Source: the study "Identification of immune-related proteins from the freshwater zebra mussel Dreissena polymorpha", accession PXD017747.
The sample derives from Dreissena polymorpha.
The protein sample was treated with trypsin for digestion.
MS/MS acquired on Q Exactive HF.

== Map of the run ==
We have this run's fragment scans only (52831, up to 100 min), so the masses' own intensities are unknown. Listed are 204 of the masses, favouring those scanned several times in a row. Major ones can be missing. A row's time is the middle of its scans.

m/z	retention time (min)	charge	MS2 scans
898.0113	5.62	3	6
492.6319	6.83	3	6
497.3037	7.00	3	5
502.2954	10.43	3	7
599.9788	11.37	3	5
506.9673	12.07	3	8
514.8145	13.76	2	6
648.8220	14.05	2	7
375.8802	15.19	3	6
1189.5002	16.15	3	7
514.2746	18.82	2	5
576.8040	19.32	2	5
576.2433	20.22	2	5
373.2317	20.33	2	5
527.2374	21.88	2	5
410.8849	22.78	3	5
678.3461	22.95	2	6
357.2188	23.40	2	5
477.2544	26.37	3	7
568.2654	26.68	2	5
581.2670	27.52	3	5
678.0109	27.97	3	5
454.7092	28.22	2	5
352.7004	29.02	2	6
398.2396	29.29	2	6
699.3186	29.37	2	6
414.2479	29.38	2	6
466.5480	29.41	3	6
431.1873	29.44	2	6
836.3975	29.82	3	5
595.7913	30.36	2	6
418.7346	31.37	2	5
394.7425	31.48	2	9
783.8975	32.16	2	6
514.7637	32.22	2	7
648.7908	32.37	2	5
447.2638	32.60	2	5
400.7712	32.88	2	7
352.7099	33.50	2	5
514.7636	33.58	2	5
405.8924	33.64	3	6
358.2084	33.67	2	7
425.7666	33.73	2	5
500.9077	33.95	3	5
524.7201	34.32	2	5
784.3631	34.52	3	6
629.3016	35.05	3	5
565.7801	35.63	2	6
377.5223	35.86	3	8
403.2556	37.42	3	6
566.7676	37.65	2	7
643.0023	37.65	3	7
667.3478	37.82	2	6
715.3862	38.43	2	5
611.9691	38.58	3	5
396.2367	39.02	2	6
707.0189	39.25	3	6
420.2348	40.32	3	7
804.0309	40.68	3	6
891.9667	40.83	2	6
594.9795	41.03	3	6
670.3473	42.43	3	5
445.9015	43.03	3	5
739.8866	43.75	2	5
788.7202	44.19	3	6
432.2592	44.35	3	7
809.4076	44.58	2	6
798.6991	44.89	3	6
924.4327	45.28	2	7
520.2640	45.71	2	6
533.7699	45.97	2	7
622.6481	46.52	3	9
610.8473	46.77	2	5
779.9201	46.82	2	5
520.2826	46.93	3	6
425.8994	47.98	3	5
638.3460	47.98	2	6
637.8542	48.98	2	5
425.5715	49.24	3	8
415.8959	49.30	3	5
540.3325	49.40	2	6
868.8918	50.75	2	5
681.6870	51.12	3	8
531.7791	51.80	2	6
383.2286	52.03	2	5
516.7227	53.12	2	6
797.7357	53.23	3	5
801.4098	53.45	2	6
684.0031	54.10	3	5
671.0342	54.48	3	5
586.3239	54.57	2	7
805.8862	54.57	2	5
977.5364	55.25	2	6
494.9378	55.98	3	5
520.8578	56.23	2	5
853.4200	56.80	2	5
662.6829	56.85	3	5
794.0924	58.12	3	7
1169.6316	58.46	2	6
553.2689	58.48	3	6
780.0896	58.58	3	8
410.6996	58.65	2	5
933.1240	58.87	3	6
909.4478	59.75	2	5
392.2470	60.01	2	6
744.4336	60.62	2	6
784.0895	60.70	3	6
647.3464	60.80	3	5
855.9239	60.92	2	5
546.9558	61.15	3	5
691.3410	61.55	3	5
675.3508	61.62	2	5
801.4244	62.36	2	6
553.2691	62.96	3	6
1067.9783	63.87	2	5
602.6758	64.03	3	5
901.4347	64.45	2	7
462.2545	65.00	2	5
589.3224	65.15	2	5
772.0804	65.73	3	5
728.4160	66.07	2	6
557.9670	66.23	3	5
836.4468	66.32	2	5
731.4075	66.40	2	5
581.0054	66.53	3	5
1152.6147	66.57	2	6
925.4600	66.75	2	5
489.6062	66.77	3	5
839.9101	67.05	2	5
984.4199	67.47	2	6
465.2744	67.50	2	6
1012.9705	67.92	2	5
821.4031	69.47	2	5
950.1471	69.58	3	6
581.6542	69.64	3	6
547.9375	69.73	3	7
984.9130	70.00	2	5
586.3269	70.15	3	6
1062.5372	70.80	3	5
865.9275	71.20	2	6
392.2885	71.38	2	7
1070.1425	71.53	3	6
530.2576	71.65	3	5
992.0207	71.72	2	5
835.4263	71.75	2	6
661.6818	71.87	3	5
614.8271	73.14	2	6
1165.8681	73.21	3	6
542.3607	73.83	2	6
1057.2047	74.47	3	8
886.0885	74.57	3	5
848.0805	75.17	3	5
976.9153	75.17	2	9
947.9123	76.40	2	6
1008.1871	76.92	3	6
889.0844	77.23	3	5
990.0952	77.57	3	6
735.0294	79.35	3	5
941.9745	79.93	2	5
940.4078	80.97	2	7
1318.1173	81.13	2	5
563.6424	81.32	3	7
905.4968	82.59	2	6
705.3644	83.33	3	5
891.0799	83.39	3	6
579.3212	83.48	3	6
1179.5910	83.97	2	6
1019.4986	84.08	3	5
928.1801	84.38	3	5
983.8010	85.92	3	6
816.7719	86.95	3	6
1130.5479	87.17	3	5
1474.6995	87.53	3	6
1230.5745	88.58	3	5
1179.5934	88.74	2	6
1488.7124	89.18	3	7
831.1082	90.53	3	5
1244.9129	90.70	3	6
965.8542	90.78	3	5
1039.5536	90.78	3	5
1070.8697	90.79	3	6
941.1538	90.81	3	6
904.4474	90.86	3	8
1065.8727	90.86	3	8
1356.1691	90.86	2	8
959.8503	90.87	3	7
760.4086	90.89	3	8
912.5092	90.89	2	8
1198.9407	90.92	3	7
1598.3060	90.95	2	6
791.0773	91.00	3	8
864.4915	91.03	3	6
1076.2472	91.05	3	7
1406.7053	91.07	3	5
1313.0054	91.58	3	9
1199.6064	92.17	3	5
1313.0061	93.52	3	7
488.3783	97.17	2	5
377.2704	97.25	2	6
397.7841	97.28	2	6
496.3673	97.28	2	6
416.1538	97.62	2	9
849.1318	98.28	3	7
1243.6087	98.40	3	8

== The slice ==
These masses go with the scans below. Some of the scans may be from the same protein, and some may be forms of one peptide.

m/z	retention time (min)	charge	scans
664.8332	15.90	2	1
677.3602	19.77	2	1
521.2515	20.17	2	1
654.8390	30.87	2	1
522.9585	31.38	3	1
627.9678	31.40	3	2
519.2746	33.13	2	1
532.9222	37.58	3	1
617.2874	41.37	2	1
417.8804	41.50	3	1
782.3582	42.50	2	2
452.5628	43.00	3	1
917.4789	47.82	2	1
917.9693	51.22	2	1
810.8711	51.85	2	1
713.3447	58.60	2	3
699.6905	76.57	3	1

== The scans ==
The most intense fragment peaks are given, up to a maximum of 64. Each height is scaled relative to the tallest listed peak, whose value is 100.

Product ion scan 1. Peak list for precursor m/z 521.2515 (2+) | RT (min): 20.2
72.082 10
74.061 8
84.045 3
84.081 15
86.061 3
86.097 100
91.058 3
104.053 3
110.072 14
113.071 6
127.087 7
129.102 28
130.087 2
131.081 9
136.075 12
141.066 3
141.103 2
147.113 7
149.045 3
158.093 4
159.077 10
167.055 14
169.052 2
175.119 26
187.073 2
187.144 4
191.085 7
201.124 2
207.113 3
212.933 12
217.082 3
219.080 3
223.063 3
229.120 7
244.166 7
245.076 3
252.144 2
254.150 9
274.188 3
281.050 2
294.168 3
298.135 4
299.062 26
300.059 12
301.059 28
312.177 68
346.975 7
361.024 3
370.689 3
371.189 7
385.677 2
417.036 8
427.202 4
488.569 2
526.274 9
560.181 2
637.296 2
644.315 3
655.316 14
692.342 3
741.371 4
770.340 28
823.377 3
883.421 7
Matched peaks: [(72.082, "Imm-V"), (74.061, "Imm-T"), (84.045, "Imm-E-H2O"), (86.097, "Imm-L/I"), (110.072, "Imm-H"), (131.081, "a2"), (141.066, "b2-H2O"), (158.093, "y1-NH3"), (159.077, "b2"), (175.119, "y1"), (201.124, "internal-ID-CO"), (217.082, "internal-DE-CO"), (229.120, "internal-ID"), (244.166, "a3"), (245.076, "internal-DE"), (254.150, "b3-H2O"), (294.168, "y2-H2O"), (312.177, "y2"), (385.677, "y6²⁺"), (427.202, "y3"), (526.274, "y4"), (655.316, "y5"), (770.340, "y6"), (883.421, "y7")]
Match: GTIDEVDHR
Match confidence: 99%
Protein: 26S proteasome non-ATPase regulatory subunit 13 (DPMN_040898, A0A9D4CXK3)

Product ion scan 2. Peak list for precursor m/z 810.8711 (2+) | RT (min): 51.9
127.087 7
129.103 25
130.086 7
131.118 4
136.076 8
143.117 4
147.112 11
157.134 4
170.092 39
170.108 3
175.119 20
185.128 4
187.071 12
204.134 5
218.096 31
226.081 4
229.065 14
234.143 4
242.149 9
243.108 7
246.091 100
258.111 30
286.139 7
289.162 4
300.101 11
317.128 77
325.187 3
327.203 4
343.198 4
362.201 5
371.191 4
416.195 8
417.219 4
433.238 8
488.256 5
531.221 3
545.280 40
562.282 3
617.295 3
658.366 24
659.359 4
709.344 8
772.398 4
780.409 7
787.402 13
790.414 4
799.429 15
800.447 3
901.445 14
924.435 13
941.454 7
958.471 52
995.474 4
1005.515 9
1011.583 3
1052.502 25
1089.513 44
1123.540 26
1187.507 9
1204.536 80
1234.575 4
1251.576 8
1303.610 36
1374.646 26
Matched peaks: [(175.119, "y1"), (218.096, "a2"), (229.065, "b2-NH3"), (242.149, "internal-LGA"), (243.108, "internal-QN"), (246.091, "b2"), (286.139, "internal-AVD"), (289.162, "y2"), (300.101, "b3-NH3"), (317.128, "b3"), (371.191, "internal-ELGA"), (416.195, "b4"), (417.219, "y3"), (488.256, "y4"), (531.221, "b5"), (545.280, "y5"), (658.366, "y6"), (787.402, "y7"), (901.445, "y8"), (941.454, "y9-NH3"), (958.471, "y9"), (1089.513, "y10"), (1187.507, "y11-NH3"), (1204.536, "y11"), (1303.610, "y12"), (1374.646, "y13")]
Match: NMAVDMGNELGAQNR as its M+1 isotope
Match confidence: 99%
Protein: Synaptosomal-associated protein (DPMN_102075, A0A9D4LK13)

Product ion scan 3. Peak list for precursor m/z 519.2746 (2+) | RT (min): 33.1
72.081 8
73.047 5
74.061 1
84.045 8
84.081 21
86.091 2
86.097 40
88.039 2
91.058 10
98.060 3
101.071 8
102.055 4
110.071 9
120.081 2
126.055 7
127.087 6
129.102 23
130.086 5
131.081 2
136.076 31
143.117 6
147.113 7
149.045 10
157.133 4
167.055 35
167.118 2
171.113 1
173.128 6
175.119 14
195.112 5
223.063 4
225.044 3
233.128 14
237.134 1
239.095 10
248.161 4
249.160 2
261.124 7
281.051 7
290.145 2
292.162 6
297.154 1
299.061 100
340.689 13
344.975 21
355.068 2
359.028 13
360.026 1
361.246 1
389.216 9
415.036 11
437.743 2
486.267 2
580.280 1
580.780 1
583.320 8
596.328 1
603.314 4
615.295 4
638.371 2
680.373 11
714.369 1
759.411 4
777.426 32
Matched peaks: [(72.081, "Imm-V"), (88.039, "Imm-D"), (136.076, "Imm-Y"), (175.119, "y1"), (233.128, "a2"), (261.124, "b2"), (290.145, "y2"), (292.162, "y5²⁺"), (340.689, "y6²⁺"), (389.216, "y3"), (437.743, "y8²⁺"), (486.267, "y4"), (583.320, "y5"), (603.314, "internal-PPPPVD"), (680.373, "y6"), (759.411, "y7-H2O"), (777.426, "y7")]
Match: YPPPPPVDR
Match confidence: 99%
Protein: Uncharacterized protein (DPMN_101644, A0A9D4LI39)

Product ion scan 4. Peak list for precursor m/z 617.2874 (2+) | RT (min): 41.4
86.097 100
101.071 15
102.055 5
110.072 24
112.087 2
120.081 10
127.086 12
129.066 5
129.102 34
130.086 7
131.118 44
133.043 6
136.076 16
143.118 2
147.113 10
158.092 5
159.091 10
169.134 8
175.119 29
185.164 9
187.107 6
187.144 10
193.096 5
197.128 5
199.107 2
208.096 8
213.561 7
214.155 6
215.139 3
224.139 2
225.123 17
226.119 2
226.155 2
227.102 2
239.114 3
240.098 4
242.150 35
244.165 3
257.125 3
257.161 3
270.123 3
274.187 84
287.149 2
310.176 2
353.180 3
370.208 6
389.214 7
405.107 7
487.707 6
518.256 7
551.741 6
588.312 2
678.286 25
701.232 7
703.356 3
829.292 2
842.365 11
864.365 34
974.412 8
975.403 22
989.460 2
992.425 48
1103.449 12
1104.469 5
Matched peaks: [(86.097, "Imm-L/I"), (101.071, "Imm-Q"), (102.055, "Imm-E"), (112.087, "Imm-R-NH3"), (133.043, "Imm-C(cam)"), (158.092, "y1-NH3"), (159.091, "Imm-W"), (175.119, "y1"), (214.155, "a2"), (224.139, "b2-H2O"), (225.123, "b2-NH3"), (242.150, "b2"), (257.125, "internal-QQ"), (257.161, "y2-NH3"), (274.187, "y2"), (353.180, "b3-NH3"), (370.208, "b3"), (389.214, "y3"), (405.107, "internal-C[Carbamidomethyl]ED"), (487.707, "y7-H2O²⁺"), (518.256, "y4"), (551.741, "y8-H2O²⁺"), (678.286, "y5"), (864.365, "y6"), (974.412, "y7-H2O"), (975.403, "y7-NH3"), (992.425, "y7"), (1103.449, "y8-NH3")]
Match: LQQWC[Carbamidomethyl]EDVR
Match confidence: 99%
Protein: 26S proteasome non-ATPase regulatory subunit 13 (DPMN_040898, A0A9D4CXK3)

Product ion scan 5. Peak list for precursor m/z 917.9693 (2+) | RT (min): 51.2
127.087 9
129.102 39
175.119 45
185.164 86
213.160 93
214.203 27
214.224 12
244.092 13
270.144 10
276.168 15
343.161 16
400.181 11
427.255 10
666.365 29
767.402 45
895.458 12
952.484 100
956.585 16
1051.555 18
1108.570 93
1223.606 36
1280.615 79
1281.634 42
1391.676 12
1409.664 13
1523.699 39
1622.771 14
Matched peaks: [(175.119, "y1"), (185.164, "a2"), (213.160, "b2"), (244.092, "internal-DQ"), (276.168, "y2"), (343.161, "internal-VDQ"), (400.181, "internal-VDQG"), (427.255, "b4"), (666.365, "y6"), (767.402, "y7"), (895.458, "y8"), (952.484, "y9"), (1051.555, "y10"), (1108.570, "y11"), (1223.606, "y12"), (1280.615, "y13"), (1391.676, "y14-NH3"), (1523.699, "y15"), (1622.771, "y16")]
Match: VIVDQGN[Deamidated]GVGQTGGYITR
Match confidence: 99%
Protein: Synaptosomal-associated protein (DPMN_102075, A0A9D4LK13)

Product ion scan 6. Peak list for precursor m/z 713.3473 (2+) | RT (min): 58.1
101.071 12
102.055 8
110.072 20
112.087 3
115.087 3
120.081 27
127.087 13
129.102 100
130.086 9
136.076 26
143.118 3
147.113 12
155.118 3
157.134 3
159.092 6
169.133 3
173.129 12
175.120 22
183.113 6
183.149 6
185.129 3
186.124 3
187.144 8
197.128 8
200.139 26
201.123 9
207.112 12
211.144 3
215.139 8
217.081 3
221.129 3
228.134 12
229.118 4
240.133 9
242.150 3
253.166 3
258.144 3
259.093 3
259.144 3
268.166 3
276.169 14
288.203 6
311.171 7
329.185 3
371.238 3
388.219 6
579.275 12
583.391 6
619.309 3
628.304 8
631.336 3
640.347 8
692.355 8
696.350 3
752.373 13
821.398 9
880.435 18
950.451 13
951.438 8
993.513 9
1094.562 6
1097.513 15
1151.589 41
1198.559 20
Matched peaks: [(102.055, "Imm-E"), (112.087, "Imm-R-NH3"), (120.081, "Imm-F"), (175.120, "y1"), (200.139, "a2"), (228.134, "b2"), (259.144, "y2-NH3"), (276.169, "y2"), (311.171, "b3-H2O"), (329.185, "b3"), (579.275, "y5"), (692.355, "y6"), (821.398, "y7"), (950.451, "y8"), (1097.513, "y9"), (1198.559, "y10")]
Match: NLTFEEISSETR
Match confidence: 99%
Protein: 26S proteasome non-ATPase regulatory subunit 13 (DPMN_040898, A0A9D4CXK3)

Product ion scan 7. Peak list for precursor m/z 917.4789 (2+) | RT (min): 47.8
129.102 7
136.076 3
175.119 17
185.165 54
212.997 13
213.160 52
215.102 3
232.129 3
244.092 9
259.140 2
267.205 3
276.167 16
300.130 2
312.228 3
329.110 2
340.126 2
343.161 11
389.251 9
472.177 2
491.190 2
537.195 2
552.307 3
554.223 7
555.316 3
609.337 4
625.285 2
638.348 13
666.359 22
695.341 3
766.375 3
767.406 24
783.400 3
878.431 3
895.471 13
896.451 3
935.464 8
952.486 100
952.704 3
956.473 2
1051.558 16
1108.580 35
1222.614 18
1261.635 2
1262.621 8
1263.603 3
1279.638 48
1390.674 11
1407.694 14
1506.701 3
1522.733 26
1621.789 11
Compared with scan 5, the neutral mass is about 0.98 Da lighter. The peaks in common include scan 5's y1, y2, y6, y7, y8, y9, y10 and y11. Shifted by that mass: scan 5's y12 to 1222.614, y13 to 1279.638, y15 to 1522.733, y16 to 1621.789.
Matched peaks: [(136.076, "Imm-Y"), (175.119, "y1"), (185.165, "a2"), (213.160, "b2"), (215.102, "internal-VD"), (244.092, "internal-DQ"), (259.140, "y2-NH3"), (276.167, "y2"), (300.130, "internal-QGN"), (312.228, "b3"), (343.161, "internal-VDQ"), (389.251, "y3"), (552.307, "y4"), (555.316, "b5"), (609.337, "y5"), (666.359, "y6"), (695.341, "y14-H2O²⁺"), (766.375, "b8-NH3"), (767.406, "y7"), (783.400, "b8"), (878.431, "y8-NH3"), (895.471, "y8"), (935.464, "y9-NH3"), (952.486, "y9"), (1051.558, "y10"), (1108.580, "y11"), (1222.614, "y12"), (1261.635, "y13-H2O"), (1262.621, "y13-NH3"), (1279.638, "y13"), (1390.674, "y14-NH3"), (1407.694, "y14"), (1522.733, "y15"), (1621.789, "y16")]
Match: VIVDQGNGVGQTGGYITR
Match confidence: 99%
Protein: Synaptosomal-associated protein (DPMN_102075, A0A9D4LK13)

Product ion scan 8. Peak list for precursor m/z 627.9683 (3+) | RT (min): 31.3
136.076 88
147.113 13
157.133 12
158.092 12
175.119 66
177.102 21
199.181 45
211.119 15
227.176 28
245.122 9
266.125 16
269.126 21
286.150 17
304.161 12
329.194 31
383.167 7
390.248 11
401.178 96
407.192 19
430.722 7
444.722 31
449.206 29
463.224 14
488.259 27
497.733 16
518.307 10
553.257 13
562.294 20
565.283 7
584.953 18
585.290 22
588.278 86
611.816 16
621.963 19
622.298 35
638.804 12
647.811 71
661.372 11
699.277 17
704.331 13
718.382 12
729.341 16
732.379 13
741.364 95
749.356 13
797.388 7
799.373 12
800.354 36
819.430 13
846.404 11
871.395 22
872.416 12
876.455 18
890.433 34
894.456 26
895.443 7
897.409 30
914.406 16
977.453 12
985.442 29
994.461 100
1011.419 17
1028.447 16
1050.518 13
Matched peaks: [(136.076, "Imm-Y"), (158.092, "y1-NH3"), (175.119, "y1"), (245.122, "y2-NH3"), (269.126, "b2-NH3"), (286.150, "b2"), (383.167, "b3-H2O"), (401.178, "b3"), (407.192, "internal-PPPD"), (444.722, "b7²⁺"), (449.206, "y7²⁺"), (488.259, "internal-PYAR"), (497.733, "y8²⁺"), (584.953, "y14³⁺"), (585.290, "y14³⁺ 13C"), (588.278, "y4"), (621.963, "p-H2O³⁺"), (622.298, "p-NH3³⁺"), (638.804, "b11-H2O²⁺"), (647.811, "b11²⁺"), (729.341, "b12²⁺"), (741.364, "y12²⁺"), (800.354, "y6"), (871.395, "b7-NH3"), (897.409, "y7"), (994.461, "y8")]
Match: ERDPYARPPPDYYSR
Match confidence: 99%
Protein: Uncharacterized protein (DPMN_101644, A0A9D4LI39)

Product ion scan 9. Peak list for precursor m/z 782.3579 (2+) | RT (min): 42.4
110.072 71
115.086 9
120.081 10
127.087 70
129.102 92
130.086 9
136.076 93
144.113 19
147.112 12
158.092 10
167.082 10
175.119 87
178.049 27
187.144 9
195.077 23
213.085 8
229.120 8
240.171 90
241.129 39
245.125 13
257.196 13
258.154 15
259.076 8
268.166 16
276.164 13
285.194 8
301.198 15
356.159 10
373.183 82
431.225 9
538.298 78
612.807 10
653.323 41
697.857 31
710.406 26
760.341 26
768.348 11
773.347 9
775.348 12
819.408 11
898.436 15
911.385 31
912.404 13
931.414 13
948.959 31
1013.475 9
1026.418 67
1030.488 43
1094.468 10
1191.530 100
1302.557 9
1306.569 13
Matched peaks: [(136.076, "Imm-Y"), (158.092, "y1-NH3"), (175.119, "y1"), (213.085, "internal-DP"), (229.120, "internal-DL"), (241.129, "b2-NH3"), (245.125, "y2-NH3"), (258.154, "b2"), (356.159, "b3-NH3"), (373.183, "b3"), (538.298, "y4"), (653.323, "y5"), (768.348, "y6"), (773.347, "p-H2O²⁺"), (911.385, "b7"), (931.414, "y7"), (1026.418, "b8"), (1094.468, "y8"), (1191.530, "y9"), (1302.557, "b10"), (1306.569, "y10")]
Match: TRDPYYDDLYSR
Match confidence: 99%
Protein: Uncharacterized protein (DPMN_101644, A0A9D4LI39)

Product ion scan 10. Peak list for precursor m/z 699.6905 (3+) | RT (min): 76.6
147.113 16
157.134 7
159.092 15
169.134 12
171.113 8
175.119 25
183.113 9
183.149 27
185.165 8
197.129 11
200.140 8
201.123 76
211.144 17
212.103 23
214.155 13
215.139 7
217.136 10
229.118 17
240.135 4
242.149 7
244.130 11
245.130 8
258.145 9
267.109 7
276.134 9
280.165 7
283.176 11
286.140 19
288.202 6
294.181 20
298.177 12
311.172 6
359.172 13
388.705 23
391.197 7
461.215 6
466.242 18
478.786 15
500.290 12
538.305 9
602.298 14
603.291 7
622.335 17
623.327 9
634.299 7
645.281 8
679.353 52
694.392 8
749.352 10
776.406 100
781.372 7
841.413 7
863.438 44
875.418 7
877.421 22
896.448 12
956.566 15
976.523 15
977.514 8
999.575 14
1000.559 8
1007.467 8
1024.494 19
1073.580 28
Matched peaks: [(171.113, "internal-VA"), (175.119, "y1"), (183.113, "internal-LS-H2O"), (183.149, "internal-PL-CO"), (201.123, "internal-LS"), (211.144, "internal-PL"), (212.103, "internal-PN"), (217.136, "internal-FP-CO"), (244.130, "b2"), (245.130, "internal-FP"), (276.134, "internal-FQ"), (280.165, "internal-PLS-H2O"), (298.177, "internal-PLS"), (311.172, "internal-PGGV"), (359.172, "internal-PNF"), (388.705, "y8²⁺"), (391.197, "internal-GVAY"), (466.242, "y4"), (602.298, "b5"), (622.335, "y6"), (634.299, "internal-PNFFQ"), (679.353, "y7"), (776.406, "y8"), (781.372, "internal-PNFFQF"), (863.438, "y9"), (877.421, "b7"), (976.523, "y10"), (1007.467, "b8-NH3"), (1024.494, "b8"), (1073.580, "y11")]
Match: KDPNFFQFPLSPGGVAYGR
Match confidence: 99%
Protein: NADH dehydrogenase [ubiquinone] 1 beta subcomplex subunit 9 (DPMN_173401, A0A9D4IHJ2)

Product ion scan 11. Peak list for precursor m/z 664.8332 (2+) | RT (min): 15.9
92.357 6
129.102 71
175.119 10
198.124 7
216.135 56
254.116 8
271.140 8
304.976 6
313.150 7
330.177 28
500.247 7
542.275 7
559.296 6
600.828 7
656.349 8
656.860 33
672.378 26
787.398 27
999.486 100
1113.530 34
Matched peaks: [(175.119, "y1"), (198.124, "b2-H2O"), (216.135, "b2"), (271.140, "internal-QAA"), (313.150, "b3-NH3"), (330.177, "b3"), (500.247, "y9²⁺"), (542.275, "y5-NH3"), (559.296, "y5"), (672.378, "y6"), (787.398, "y7"), (999.486, "y9"), (1113.530, "y10")]
Match: SKNPDDLQAANR
Match confidence: 99%
Protein: ADP-ribosylation factor-binding protein GGA1 (DPMN_181574, A0A9D4DDT2)

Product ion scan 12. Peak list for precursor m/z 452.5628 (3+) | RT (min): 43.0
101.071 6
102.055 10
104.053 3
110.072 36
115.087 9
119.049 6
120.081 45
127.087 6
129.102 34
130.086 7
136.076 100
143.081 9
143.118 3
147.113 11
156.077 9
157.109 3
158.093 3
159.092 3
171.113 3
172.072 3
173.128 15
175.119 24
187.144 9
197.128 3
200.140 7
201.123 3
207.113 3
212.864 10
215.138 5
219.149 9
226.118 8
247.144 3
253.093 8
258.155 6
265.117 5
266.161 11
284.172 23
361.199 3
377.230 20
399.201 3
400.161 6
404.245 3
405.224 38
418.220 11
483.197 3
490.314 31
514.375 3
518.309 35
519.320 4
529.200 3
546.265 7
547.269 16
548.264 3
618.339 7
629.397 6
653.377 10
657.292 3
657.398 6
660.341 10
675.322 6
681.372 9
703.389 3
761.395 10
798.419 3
Matched peaks: [(102.055, "Imm-E"), (110.072, "Imm-H"), (120.081, "Imm-F"), (129.102, "y1-H2O"), (130.086, "y1-NH3"), (136.076, "Imm-Y"), (147.113, "y1"), (253.093, "internal-DH"), (258.155, "b2"), (266.161, "y2-H2O"), (284.172, "y2"), (377.230, "a3"), (399.201, "y3"), (400.161, "internal-FDH"), (405.224, "b3"), (490.314, "a4"), (518.309, "b4"), (546.265, "y4"), (653.377, "a5"), (681.372, "b5")]
Match: RTFLYEFDHK
Match confidence: 99%
Protein: Carboxylic ester hydrolase (DPMN_055326, A0A9D4HTY9)

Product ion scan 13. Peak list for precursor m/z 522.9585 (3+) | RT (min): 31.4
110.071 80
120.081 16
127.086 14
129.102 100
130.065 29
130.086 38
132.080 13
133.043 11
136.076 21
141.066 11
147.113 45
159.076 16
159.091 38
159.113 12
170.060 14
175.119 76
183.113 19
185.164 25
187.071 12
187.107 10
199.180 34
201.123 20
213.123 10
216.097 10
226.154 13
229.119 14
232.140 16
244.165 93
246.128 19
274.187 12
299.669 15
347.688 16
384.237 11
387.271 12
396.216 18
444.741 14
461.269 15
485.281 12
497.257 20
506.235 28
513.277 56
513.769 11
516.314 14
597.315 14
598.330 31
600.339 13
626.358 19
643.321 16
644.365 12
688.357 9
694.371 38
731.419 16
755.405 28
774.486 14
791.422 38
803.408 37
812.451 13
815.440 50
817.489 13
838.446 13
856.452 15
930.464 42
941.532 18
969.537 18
Matched peaks: [(110.071, "Imm-H"), (127.086, "b2-NH3²⁺"), (129.102, "y1-H2O"), (130.086, "y1-NH3"), (147.113, "y1"), (299.669, "y5²⁺"), (384.237, "b3"), (461.269, "y4"), (485.281, "a4"), (513.277, "b4"), (598.330, "y5"), (626.358, "b5"), (755.405, "b6"), (838.446, "b7-H2O"), (856.452, "b7"), (969.537, "b8")]
Match: RINELETIHTNVK
Match confidence: 99%
Protein: ADP-ribosylation factor-binding protein GGA1 (DPMN_181574, A0A9D4DDT2)

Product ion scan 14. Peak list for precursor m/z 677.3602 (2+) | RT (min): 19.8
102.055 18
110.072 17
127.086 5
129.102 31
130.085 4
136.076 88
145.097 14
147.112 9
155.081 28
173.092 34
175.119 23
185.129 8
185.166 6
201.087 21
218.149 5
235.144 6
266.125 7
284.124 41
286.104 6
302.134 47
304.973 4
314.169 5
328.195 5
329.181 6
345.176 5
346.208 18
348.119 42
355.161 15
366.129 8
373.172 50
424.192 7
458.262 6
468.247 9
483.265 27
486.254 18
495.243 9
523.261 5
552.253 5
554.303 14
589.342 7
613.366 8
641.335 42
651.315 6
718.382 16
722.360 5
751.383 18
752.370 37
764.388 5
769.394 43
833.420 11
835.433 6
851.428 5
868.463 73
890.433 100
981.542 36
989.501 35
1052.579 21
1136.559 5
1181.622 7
Matched peaks: [(102.055, "Imm-E"), (110.072, "Imm-H"), (175.119, "y1"), (314.169, "internal-AEL"), (345.176, "a3"), (355.161, "b3-H2O"), (373.172, "b3"), (458.262, "a4"), (468.247, "b4-H2O"), (486.254, "b4"), (554.303, "y4"), (851.428, "y8-NH3"), (868.463, "y8"), (981.542, "y9")]
Match: KDELTAAAELHR
Match confidence: 70%
Protein: Uncharacterized protein (DPMN_097335, A0A9D4LD40), if the peptide is right

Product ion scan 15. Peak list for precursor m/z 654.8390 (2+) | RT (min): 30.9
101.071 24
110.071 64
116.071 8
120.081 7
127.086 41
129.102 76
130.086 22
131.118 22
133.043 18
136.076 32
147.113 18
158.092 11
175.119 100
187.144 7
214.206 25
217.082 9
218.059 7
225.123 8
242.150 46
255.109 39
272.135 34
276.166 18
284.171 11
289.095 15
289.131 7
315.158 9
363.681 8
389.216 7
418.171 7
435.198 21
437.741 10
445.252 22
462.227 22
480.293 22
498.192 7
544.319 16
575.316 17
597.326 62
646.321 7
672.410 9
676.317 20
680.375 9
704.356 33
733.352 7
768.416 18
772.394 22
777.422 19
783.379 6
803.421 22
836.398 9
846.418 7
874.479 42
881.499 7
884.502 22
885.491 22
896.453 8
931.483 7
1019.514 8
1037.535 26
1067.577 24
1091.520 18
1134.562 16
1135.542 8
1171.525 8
Relative to scan 3, this peptide measures about 271.13 Da heavier. Shared peaks include scan 3's y1, y3, y6, y7 and y8²⁺.
Matched peaks: [(136.076, "Imm-Y"), (158.092, "y1-NH3"), (175.119, "y1"), (255.109, "b2-NH3"), (272.135, "b2"), (315.158, "b5²⁺"), (363.681, "b6²⁺"), (389.216, "y3"), (418.171, "b3-NH3"), (435.198, "b3"), (437.741, "y8²⁺"), (597.326, "y10²⁺"), (646.321, "p-NH3²⁺"), (680.375, "y6"), (777.422, "y7"), (874.479, "y8"), (1019.514, "b9"), (1037.535, "y9"), (1134.562, "b10")]
Match: DRYPPPPPVDR
Match confidence: 99%
Protein: Uncharacterized protein (DPMN_101644, A0A9D4LI39)

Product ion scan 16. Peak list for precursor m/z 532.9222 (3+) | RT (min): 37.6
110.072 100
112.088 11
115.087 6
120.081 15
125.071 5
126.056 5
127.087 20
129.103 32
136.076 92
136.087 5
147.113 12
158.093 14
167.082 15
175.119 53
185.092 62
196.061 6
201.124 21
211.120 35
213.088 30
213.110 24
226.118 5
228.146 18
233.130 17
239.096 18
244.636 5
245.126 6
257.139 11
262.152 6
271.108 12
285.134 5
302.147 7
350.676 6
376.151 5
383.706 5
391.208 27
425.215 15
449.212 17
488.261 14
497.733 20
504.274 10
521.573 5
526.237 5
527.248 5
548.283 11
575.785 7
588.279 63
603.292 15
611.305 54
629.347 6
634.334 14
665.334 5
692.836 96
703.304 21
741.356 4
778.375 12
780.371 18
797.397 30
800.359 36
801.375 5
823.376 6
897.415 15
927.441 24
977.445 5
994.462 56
Against scan 8, this peptide measures about 285.14 Da lighter. Shared peaks include scan 8's y1, y4, y6, y7, y7²⁺, y8, y8²⁺ and y12²⁺. Shifted by that mass, divided by the ion's charge: scan 8's b7²⁺ to 302.147 (b5²⁺ here).
Matched peaks: [(112.088, "Imm-R-NH3"), (136.076, "Imm-Y"), (158.093, "y1-NH3"), (175.119, "y1"), (185.092, "a2"), (213.088, "b2"), (213.110, "y3²⁺"), (228.146, "internal-AR"), (245.126, "y2-NH3"), (262.152, "y2"), (302.147, "b5²⁺"), (350.676, "b6²⁺"), (376.151, "b3"), (391.208, "internal-YAR"), (425.215, "y3"), (449.212, "y7²⁺"), (488.261, "internal-PYAR"), (497.733, "y8²⁺"), (527.248, "p-NH3³⁺"), (575.785, "y9²⁺"), (588.279, "y4"), (603.292, "b5"), (611.305, "y10²⁺"), (692.836, "y11²⁺"), (703.304, "y5"), (741.356, "y12²⁺"), (780.371, "b7-NH3"), (797.397, "b7"), (800.359, "y6"), (897.415, "y7"), (977.445, "y8-NH3"), (994.462, "y8")]
Match: DPYARPPPDYYSR
Match confidence: 99%
Protein: Uncharacterized protein (DPMN_101644, A0A9D4LI39)

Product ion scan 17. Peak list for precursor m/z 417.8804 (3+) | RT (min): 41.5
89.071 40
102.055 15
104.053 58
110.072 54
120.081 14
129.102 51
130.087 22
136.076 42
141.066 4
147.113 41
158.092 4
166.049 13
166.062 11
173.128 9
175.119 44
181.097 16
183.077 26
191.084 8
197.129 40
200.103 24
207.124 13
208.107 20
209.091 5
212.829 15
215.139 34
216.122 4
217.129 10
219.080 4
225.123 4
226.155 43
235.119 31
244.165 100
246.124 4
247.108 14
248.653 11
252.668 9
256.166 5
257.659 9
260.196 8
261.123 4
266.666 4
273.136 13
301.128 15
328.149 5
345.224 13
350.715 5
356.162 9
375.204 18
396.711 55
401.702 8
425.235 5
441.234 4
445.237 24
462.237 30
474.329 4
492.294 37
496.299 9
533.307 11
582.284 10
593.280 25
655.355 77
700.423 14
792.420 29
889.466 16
Matched peaks: [(110.072, "Imm-H"), (120.081, "Imm-F"), (136.076, "Imm-Y"), (158.092, "y1-NH3"), (175.119, "y1"), (183.077, "b2-NH3"), (200.103, "b2"), (345.224, "y3"), (396.711, "y6²⁺"), (445.237, "y7²⁺"), (492.294, "y4"), (582.284, "y9-NH3²⁺"), (655.355, "y5"), (792.420, "y6"), (889.466, "y7")]
Match: AQYPHYFAVR
Match confidence: 99%
Protein: NADH dehydrogenase [ubiquinone] 1 beta subcomplex subunit 9 (DPMN_173401, A0A9D4IHJ2)

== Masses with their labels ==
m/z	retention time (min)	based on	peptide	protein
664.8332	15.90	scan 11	SKNPDDLQAANR	ADP-ribosylation factor-binding protein GGA1 (A0A9D4DDT2)
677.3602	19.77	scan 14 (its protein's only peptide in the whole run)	KDELTAAAELHR (uncertain)	Uncharacterized protein (A0A9D4LD40), if the peptide is right (rests on one peptide)
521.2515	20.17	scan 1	GTIDEVDHR	26S proteasome non-ATPase regulatory subunit 13 (A0A9D4CXK3)
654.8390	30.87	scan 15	DRYPPPPPVDR	Uncharacterized protein (A0A9D4LI39)
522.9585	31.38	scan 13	RINELETIHTNVK	ADP-ribosylation factor-binding protein GGA1 (A0A9D4DDT2)
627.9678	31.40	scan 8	ERDPYARPPPDYYSR	Uncharacterized protein (A0A9D4LI39)
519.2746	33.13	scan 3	YPPPPPVDR	Uncharacterized protein (A0A9D4LI39)
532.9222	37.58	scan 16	DPYARPPPDYYSR	Uncharacterized protein (A0A9D4LI39)
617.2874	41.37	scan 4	LQQWC[Carbamidomethyl]EDVR	26S proteasome non-ATPase regulatory subunit 13 (A0A9D4CXK3)
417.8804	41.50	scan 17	AQYPHYFAVR	NADH dehydrogenase [ubiquinone] 1 beta subcomplex subunit 9 (A0A9D4IHJ2)
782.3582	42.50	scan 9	TRDPYYDDLYSR	Uncharacterized protein (A0A9D4LI39)
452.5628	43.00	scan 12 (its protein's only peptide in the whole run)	RTFLYEFDHK	Carboxylic ester hydrolase (A0A9D4HTY9) (rests on one peptide)
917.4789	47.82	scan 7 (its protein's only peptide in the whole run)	VIVDQGNGVGQTGGYITR	Synaptosomal-associated protein (A0A9D4LK13) (rests on one peptide)
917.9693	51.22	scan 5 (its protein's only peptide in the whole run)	VIVDQGN[Deamidated]GVGQTGGYITR	Synaptosomal-associated protein (A0A9D4LK13) (rests on one peptide)
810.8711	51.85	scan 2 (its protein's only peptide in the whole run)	NMAVDMGNELGAQNR as its M+1 isotope	Synaptosomal-associated protein (A0A9D4LK13) (rests on one peptide)
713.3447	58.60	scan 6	NLTFEEISSETR	26S proteasome non-ATPase regulatory subunit 13 (A0A9D4CXK3)
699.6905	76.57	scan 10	KDPNFFQFPLSPGGVAYGR	NADH dehydrogenase [ubiquinone] 1 beta subcomplex subunit 9 (A0A9D4IHJ2)

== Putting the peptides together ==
- Scans 1, 4 and 6: 3 peptides of 26S proteasome non-ATPase regulatory subunit 13 (DPMN_040898, A0A9D4CXK3). These scans cover residues 292-303, 324-332 and 355-363 of its 378 residues.
- Scans 2, 5 and 7: 2 peptides of Synaptosomal-associated protein (DPMN_102075, A0A9D4LK13). These scans cover residues 120-137 and 163-177 of its 207 residues.
- Scans 3, 8, 9, 15 and 16: 5 peptides of Uncharacterized protein (DPMN_101644, A0A9D4LI39). These scans cover residues 144-154, 179-193 and 202-213 of its 215 residues.
- Scans 10 and 17: 2 peptides of NADH dehydrogenase [ubiquinone] 1 beta subcomplex subunit 9 (DPMN_173401, A0A9D4IHJ2). These scans cover residues 19-37 and 55-64 of its 91 residues.
- Scans 11 and 13: 2 peptides of ADP-ribosylation factor-binding protein GGA1 (DPMN_181574, A0A9D4DDT2). These scans cover residues 179-190 and 209-221 of its 684 residues.